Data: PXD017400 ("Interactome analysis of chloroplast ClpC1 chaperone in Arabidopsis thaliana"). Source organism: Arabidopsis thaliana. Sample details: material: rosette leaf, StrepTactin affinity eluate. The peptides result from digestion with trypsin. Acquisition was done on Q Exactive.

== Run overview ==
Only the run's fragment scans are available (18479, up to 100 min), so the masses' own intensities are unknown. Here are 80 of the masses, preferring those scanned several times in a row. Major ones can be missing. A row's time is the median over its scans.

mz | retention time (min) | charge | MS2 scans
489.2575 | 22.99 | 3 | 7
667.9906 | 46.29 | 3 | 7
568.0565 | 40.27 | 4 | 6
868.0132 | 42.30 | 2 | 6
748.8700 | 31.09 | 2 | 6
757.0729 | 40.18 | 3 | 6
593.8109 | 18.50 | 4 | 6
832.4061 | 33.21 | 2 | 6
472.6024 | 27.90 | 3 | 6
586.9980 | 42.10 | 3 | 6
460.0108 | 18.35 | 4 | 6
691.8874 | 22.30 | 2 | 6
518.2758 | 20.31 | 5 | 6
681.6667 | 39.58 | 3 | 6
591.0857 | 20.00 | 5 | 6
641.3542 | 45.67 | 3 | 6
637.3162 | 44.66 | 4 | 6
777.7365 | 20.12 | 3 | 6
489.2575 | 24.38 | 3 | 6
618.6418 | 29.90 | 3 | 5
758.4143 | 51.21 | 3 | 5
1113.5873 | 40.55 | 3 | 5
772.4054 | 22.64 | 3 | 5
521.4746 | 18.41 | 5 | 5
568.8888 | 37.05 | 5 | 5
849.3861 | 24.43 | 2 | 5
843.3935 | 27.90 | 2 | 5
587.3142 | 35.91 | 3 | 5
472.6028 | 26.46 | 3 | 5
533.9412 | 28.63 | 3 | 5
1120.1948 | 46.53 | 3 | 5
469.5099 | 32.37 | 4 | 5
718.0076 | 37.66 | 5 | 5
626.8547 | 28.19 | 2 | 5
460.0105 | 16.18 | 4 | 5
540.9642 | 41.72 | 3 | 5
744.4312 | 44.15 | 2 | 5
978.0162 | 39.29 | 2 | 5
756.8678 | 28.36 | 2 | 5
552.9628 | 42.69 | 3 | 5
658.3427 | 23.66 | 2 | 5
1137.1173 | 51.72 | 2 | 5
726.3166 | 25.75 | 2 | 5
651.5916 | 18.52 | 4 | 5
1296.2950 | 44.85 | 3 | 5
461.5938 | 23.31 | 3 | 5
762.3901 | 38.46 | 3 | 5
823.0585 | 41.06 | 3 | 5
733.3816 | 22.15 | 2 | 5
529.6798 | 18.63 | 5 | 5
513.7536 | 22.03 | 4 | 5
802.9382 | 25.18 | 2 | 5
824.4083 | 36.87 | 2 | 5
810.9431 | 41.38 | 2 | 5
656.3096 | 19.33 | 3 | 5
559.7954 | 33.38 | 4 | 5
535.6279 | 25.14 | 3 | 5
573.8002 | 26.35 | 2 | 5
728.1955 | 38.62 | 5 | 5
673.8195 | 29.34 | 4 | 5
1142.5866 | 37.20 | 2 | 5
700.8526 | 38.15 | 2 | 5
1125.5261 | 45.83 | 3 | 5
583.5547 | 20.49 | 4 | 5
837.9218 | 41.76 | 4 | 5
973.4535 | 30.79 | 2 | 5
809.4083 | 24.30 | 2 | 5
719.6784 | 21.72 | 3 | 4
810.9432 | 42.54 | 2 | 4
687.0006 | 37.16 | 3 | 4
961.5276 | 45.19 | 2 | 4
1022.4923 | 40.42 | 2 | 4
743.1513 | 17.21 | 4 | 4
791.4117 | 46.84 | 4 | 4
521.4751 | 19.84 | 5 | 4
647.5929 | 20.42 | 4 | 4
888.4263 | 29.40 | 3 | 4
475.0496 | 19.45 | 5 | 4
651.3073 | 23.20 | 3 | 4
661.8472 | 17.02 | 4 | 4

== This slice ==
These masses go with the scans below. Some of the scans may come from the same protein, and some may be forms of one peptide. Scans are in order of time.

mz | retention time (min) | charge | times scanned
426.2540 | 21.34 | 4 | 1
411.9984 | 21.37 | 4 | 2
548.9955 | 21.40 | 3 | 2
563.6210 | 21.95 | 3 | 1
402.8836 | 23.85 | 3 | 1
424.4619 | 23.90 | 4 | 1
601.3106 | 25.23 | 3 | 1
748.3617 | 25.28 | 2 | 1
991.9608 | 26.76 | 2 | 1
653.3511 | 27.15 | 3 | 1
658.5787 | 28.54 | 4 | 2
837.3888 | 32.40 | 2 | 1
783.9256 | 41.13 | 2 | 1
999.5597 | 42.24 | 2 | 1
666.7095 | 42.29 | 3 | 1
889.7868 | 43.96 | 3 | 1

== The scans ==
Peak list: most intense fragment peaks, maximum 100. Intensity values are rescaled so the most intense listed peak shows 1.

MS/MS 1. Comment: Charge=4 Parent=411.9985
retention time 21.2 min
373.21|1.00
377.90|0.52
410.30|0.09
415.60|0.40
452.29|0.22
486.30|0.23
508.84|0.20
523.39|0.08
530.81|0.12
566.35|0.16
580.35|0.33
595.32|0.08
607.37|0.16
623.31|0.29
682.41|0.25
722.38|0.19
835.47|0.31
Assigned peaks: 373.21 y3, 682.41 y6, 623.31 b5, 722.38 b6, 835.47 b7, 530.81 b9^2, 580.35 b10^2, 595.32 a5
Rank 1: DLKEHVIKPVIPEK
Confidence: very strong
Other contenders: none found

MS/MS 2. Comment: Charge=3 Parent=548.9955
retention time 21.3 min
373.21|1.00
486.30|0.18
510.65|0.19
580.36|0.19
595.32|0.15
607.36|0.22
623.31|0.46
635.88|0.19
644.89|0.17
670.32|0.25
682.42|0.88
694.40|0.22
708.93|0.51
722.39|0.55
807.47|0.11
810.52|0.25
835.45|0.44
Same neutral mass as scan 1, in a different charge state and at about the same time. Recurring here: that scan's b5, b6, b7, y3 and y6.
Assigned peaks: 373.21 y3, 682.42 y6, 810.52 y7, 580.36 y10^2, 644.89 y11^2, 708.93 y12^2, 510.65 y13^3, 623.31 b5, 722.39 b6, 835.45 b7, 635.88 y11-18^2, 595.32 a5, 807.47 a7
Rank 1: DLKEHVIKPVIPEK
Confidence: very strong
Other contenders: none found

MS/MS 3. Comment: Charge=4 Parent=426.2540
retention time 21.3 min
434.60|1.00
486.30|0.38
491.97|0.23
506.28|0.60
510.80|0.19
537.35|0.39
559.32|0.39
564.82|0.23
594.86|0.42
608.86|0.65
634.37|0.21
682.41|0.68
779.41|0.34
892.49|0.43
Assigned peaks: 682.41 y6, 491.97 y12^3, 779.41 b6, 892.49 b7, 510.80 b8^2, 559.32 b9^2, 608.86 b10^2
Rank 1: DLK[+57.0215]EHVIKPVIPEK
Confidence: very weak
Other contenders: DLKEH[+57.0215]VIKPVIPEK, very weak; DLKE[+57.0215]HVIKPVIPEK, very weak

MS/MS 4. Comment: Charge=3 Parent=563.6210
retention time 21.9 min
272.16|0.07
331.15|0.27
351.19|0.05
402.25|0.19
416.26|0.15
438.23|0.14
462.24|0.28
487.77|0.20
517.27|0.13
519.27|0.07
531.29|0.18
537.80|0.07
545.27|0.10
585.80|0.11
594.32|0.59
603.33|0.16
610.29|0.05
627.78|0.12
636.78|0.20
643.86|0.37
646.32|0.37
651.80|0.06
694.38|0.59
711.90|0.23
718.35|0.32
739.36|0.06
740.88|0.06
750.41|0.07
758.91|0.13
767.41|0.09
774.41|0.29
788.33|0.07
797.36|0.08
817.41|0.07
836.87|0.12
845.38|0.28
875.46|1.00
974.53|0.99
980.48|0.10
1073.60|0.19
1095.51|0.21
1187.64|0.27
Assigned peaks: 416.26 y3, 531.29 y4, 646.32 y5, 774.41 y6, 875.46 y7, 438.23 y7^2, 974.53 y8, 487.77 y8^2, 1073.60 y9, 1187.64 y10, 594.32 y10^2, 643.86 y11^2, 694.38 y12^2, 758.91 y13^2, 585.80 y10-17^2, 797.36 b8-17
Rank 1: DGETVNVVTKDDIQR
Confidence: very strong
Other contenders: none found

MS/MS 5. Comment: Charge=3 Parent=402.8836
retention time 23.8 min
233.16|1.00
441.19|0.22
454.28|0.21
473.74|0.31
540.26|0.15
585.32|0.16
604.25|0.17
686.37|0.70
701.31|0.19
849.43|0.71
Assigned peaks: 454.28 y4, 585.32 y5, 686.37 y6, 849.43 y7, 473.74 y8^2, 233.16 a2, 441.19 internal TMHA, 701.31 internal PYTMHA
Rank 1: FIPYTMHAVK
Confidence: very strong
Other contenders: none found

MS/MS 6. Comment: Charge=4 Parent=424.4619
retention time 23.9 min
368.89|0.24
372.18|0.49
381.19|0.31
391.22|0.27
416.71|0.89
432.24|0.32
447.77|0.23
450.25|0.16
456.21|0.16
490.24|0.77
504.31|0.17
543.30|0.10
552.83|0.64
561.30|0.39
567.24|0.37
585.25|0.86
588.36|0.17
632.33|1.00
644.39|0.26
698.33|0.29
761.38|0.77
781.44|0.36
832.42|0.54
Assigned peaks: 561.30 y4, 632.33 y5, 761.38 y6, 381.19 y6^2, 832.42 y7, 416.71 y7^2, 490.24 y8^2, 456.21 b4-18, 585.25 b5-18, 698.33 b6-18
Rank 1: ESEKELFAEAEKER
Confidence: strong
Other contenders: none found

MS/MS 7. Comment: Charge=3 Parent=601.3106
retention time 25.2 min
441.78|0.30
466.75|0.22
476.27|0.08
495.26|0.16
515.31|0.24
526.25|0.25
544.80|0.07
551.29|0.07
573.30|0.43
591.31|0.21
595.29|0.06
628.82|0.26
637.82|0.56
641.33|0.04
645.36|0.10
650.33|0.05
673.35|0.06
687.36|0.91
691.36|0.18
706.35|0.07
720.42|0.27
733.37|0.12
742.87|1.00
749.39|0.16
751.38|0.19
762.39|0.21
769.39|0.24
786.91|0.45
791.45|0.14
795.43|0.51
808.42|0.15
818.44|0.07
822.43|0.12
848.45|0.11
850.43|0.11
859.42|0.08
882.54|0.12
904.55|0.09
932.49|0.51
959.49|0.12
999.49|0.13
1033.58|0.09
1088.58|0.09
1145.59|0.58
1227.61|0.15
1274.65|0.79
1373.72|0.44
Assigned peaks: 526.25 y4, 795.43 y7, 932.49 y8, 466.75 y8^2, 1088.58 y10, 544.80 y10^2, 1145.59 y11, 573.30 y11^2, 1274.65 y12, 637.82 y12^2, 1373.72 y13, 687.36 y13^2, 751.38 y14^2, 786.91 y15^2, 822.43 y16^2, 628.82 y12-18^2, 742.87 y14-17^2, 673.35 b15-18^2
Rank 1: TGAAQVEGGVHGLVSYEK
Confidence: very strong
Other contenders: none found

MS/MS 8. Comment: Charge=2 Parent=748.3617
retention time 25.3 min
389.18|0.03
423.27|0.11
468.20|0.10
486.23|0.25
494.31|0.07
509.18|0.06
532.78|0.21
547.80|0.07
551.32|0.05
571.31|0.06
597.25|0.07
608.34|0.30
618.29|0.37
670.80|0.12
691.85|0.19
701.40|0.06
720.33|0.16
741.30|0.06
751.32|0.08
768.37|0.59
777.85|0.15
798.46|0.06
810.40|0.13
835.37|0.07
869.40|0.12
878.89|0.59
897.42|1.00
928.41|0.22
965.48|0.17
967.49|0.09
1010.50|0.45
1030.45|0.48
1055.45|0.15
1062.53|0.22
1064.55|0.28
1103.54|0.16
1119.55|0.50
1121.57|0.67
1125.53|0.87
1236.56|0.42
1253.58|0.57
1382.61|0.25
Assigned peaks: 494.31 y4, 551.32 y5, 608.34 y6, 768.37 y7, 897.42 y8, 1010.50 y9, 1125.53 y10, 1253.58 y11, 1382.61 y12, 486.23 b4, 1236.56 y11-17, 618.29 y11-18^2, 468.20 b4-18, 1055.45 b10-18
Rank 1: IEQDIEC[+57.0215]GGAYIK
Confidence: very strong
Other contenders: none found

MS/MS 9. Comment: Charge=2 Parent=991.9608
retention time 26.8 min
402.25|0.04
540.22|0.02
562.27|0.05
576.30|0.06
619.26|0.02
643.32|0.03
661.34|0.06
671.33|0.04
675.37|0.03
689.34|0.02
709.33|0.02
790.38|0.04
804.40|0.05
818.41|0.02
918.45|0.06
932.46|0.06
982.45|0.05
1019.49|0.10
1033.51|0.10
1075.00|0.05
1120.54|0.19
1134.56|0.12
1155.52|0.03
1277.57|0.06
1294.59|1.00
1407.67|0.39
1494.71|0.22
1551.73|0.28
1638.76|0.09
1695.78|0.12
Assigned peaks: 402.25 y4, 562.27 y5, 661.34 y6, 790.38 y7, 918.45 y8, 1019.49 y9, 1120.54 y10, 1294.59 y11, 1407.67 y12, 1494.71 y13, 1551.73 y14, 1638.76 y15, 1695.78 y16, 689.34 b8, 1277.57 y11-17, 671.33 b8-18
Rank 1: VGMGSGSIC[+71.0371]TTQEVC[+57.0215]AVGR
Confidence: strong
Other contenders: none found

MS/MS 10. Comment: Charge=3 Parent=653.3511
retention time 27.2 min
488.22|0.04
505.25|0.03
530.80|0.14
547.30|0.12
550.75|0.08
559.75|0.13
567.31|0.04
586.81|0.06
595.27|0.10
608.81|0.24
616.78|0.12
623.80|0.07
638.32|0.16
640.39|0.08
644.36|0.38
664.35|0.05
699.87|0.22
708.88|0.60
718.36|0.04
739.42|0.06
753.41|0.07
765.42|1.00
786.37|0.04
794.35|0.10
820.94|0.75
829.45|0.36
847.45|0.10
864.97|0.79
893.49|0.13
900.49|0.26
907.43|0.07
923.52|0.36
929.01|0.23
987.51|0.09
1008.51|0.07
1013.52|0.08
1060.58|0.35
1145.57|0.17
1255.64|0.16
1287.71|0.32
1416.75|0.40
Assigned peaks: 567.31 y4, 753.41 y6, 923.52 y8, 1060.58 y9, 530.80 y9^2, 1287.71 y12, 644.36 y12^2, 1416.75 y13, 708.88 y13^2, 765.42 y14^2, 829.45 y15^2, 864.97 y16^2, 900.49 y17^2, 929.01 y18^2, 699.87 y13-18^2, 820.94 y15-17^2
Rank 1: TGAAQIEGGIHGLVSYEKK
Confidence: very strong
Other contenders: none found

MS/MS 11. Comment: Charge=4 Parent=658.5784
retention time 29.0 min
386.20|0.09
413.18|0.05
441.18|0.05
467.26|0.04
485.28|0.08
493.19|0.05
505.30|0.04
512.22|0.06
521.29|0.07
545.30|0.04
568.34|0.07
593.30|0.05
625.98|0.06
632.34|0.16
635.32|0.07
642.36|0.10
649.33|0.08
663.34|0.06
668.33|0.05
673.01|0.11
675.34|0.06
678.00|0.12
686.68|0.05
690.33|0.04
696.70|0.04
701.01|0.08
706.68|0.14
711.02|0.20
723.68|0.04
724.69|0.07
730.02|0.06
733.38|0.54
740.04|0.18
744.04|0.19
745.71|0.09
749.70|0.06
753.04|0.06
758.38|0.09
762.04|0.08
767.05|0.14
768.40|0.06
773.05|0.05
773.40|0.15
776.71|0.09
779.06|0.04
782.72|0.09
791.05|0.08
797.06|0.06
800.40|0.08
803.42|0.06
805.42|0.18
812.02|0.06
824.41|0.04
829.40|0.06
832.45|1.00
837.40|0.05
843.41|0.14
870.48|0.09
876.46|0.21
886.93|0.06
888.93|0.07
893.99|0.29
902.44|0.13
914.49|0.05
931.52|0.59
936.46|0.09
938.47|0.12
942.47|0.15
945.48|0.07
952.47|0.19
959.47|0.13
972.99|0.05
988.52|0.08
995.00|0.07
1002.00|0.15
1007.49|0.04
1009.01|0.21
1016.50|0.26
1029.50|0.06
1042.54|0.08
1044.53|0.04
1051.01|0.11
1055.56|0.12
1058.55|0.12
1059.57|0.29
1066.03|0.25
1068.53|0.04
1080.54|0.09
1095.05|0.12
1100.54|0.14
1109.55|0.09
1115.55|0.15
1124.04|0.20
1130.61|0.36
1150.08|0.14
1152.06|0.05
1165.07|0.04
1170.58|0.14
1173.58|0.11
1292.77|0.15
Assigned peaks: nothing assigned
Rank 1: unidentified

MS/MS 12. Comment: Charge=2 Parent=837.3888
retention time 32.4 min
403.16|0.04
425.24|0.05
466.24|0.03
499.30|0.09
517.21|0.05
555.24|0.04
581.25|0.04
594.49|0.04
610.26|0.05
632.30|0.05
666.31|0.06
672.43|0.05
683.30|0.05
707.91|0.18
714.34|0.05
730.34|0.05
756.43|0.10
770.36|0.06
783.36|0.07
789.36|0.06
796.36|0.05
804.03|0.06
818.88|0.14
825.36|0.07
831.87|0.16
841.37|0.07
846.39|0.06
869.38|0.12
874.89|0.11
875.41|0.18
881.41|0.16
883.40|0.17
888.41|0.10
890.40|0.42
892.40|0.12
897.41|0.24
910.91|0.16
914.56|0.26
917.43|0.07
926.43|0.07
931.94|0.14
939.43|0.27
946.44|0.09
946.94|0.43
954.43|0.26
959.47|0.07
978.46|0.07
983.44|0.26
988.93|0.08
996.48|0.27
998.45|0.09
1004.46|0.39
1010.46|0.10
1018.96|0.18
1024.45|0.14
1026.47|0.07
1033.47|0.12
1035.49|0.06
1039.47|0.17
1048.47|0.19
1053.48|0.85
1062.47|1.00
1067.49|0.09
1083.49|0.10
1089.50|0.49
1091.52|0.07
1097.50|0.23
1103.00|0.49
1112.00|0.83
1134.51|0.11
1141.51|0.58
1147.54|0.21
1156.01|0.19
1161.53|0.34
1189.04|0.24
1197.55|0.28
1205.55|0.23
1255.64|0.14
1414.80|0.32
Assigned peaks: nothing assigned
Rank 1: no confident match

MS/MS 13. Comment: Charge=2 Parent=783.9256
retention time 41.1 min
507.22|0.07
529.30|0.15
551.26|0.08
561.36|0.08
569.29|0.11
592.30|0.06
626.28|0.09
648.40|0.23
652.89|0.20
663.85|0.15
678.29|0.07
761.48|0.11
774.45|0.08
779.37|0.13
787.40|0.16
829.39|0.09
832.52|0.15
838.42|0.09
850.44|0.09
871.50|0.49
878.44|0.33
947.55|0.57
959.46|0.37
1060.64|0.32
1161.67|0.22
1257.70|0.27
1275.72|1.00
Assigned peaks: 561.36 y5, 648.40 y6, 761.48 y7, 832.52 y8, 947.55 y9, 1060.64 y10, 1161.67 y11, 1275.72 y12, 507.22 b4, 1257.70 y12-18
Rank 1: YQNTLDALSSLITK
Confidence: very strong
Other contenders: none found

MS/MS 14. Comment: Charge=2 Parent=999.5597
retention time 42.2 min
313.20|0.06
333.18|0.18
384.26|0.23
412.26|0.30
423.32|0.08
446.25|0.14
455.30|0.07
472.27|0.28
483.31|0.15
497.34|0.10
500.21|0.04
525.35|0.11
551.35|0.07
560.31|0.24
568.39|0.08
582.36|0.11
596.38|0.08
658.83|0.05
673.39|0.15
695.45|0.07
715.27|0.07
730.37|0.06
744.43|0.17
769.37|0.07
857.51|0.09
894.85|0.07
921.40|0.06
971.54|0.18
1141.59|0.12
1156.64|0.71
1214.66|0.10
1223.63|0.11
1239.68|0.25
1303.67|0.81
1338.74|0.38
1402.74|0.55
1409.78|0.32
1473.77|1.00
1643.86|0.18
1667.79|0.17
Assigned peaks: 333.18 y3, 446.25 y4, 560.31 y5, 673.39 y6, 744.43 y7, 857.51 y8, 971.54 y9, 1156.64 y11, 1303.67 y12, 1402.74 y13, 1473.77 y14, 1643.86 y16, 412.26 b5, 525.35 b6, 596.38 b7, 695.45 b8, 1141.59 b12, 1239.68 y12-64, 1338.74 y13-64, 1409.78 y14-64, 384.26 a5, 568.39 a7
Rank 1: IGLAGLAVM[+15.9949]GQNLALNIADK
Confidence: very strong
Other contenders: none found

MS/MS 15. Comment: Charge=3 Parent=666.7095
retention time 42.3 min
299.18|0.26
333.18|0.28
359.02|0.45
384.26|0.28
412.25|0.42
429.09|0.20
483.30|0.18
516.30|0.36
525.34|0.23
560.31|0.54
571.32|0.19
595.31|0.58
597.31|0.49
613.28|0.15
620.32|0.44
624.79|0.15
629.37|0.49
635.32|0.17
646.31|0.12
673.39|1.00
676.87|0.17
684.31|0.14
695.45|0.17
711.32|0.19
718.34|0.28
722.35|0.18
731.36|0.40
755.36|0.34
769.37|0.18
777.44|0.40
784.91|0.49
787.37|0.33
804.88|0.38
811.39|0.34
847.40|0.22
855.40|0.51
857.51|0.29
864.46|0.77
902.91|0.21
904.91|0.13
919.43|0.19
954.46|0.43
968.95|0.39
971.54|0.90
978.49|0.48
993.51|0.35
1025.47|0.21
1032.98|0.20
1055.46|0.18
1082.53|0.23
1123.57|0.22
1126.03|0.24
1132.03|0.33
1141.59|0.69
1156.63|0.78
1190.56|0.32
Same neutral mass as scan 14, at another charge and at about the same time. Recurring here: scan 14's b8, b12, y3, y5, y6, y8, y9 and y11.
Assigned peaks: 333.18 y3, 560.31 y5, 673.39 y6, 857.51 y8, 971.54 y9, 1156.63 y11, 412.25 b5, 525.34 b6, 695.45 b8, 1141.59 b12, 384.26 a5
Rank 1: IGLAGLAVM[+15.9949]GQNLALNIADK
Confidence: strong
Other contenders: none found

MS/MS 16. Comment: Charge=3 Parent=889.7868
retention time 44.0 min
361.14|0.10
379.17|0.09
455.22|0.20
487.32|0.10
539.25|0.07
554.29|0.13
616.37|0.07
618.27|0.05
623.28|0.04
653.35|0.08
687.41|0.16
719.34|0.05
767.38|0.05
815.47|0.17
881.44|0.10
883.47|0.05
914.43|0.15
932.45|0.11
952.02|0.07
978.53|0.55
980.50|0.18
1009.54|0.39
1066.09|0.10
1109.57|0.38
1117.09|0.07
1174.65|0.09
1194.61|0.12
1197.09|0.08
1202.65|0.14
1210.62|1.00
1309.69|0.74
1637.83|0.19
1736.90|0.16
Assigned peaks: 616.37 y5, 687.41 y6, 815.47 y7, 978.53 y8, 1109.57 y9, 1210.62 y10, 1309.69 y11, 932.45 b8, 914.43 b8-18, 653.35 internal PELDVV
Rank 1: NTYPELDVVGGNVVTMYQAENLIK
Confidence: strong
Other contenders: none found

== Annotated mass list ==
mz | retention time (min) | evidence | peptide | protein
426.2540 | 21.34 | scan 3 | DLK[+57.0215]EHVIKPVIPEK (only a guess) | METK4 (or a close relative), if the peptide is right
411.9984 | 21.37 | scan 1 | DLKEHVIKPVIPEK | METK4 (or a close relative)
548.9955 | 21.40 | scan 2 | DLKEHVIKPVIPEK | METK4 (or a close relative)
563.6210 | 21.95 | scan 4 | DGETVNVVTKDDIQR | IMPDH
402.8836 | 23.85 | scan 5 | FIPYTMHAVK | At1g16350
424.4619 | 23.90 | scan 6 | ESEKELFAEAEKER | CRT3
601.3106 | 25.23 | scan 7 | TGAAQVEGGVHGLVSYEK | IMPDH
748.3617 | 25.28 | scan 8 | IEQDIEC[+57.0215]GGAYIK | CRT3
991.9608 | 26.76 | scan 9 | VGMGSGSIC[+71.0371]TTQEVC[+57.0215]AVGR | At1g16350 (or a close relative)
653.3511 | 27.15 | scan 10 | TGAAQIEGGIHGLVSYEKK | At1g16350
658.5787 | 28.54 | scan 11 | unlabelled | -
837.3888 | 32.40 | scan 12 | unlabelled | -
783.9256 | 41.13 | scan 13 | YQNTLDALSSLITK | FPGS3
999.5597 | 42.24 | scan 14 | IGLAGLAVM[+15.9949]GQNLALNIADK | PGD3
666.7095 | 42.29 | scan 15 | IGLAGLAVM[+15.9949]GQNLALNIADK | PGD3
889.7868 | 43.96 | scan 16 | NTYPELDVVGGNVVTMYQAENLIK | At1g16350

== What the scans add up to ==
- Scans 4 and 7: 2 peptides of Inosine-5'-monophosphate dehydrogenase 1 (IMPDH, P47996). These scans cover residues 203-217 and 483-500 of its 503 residues.
- Scans 5, 9, 10 and 16: 4 peptides of Inosine-5'-monophosphate dehydrogenase 2 (At1g16350, Q9SA34). These scans cover residues 282-305, 313-331, 444-453 and 482-500 of its 502 residues. 1 of the peptides could also come from a close relative.
- Scans 6 and 8: 2 peptides of Calreticulin-3 (CRT3, O04153). These scans cover residues 108-120 and 362-375 of its 424 residues.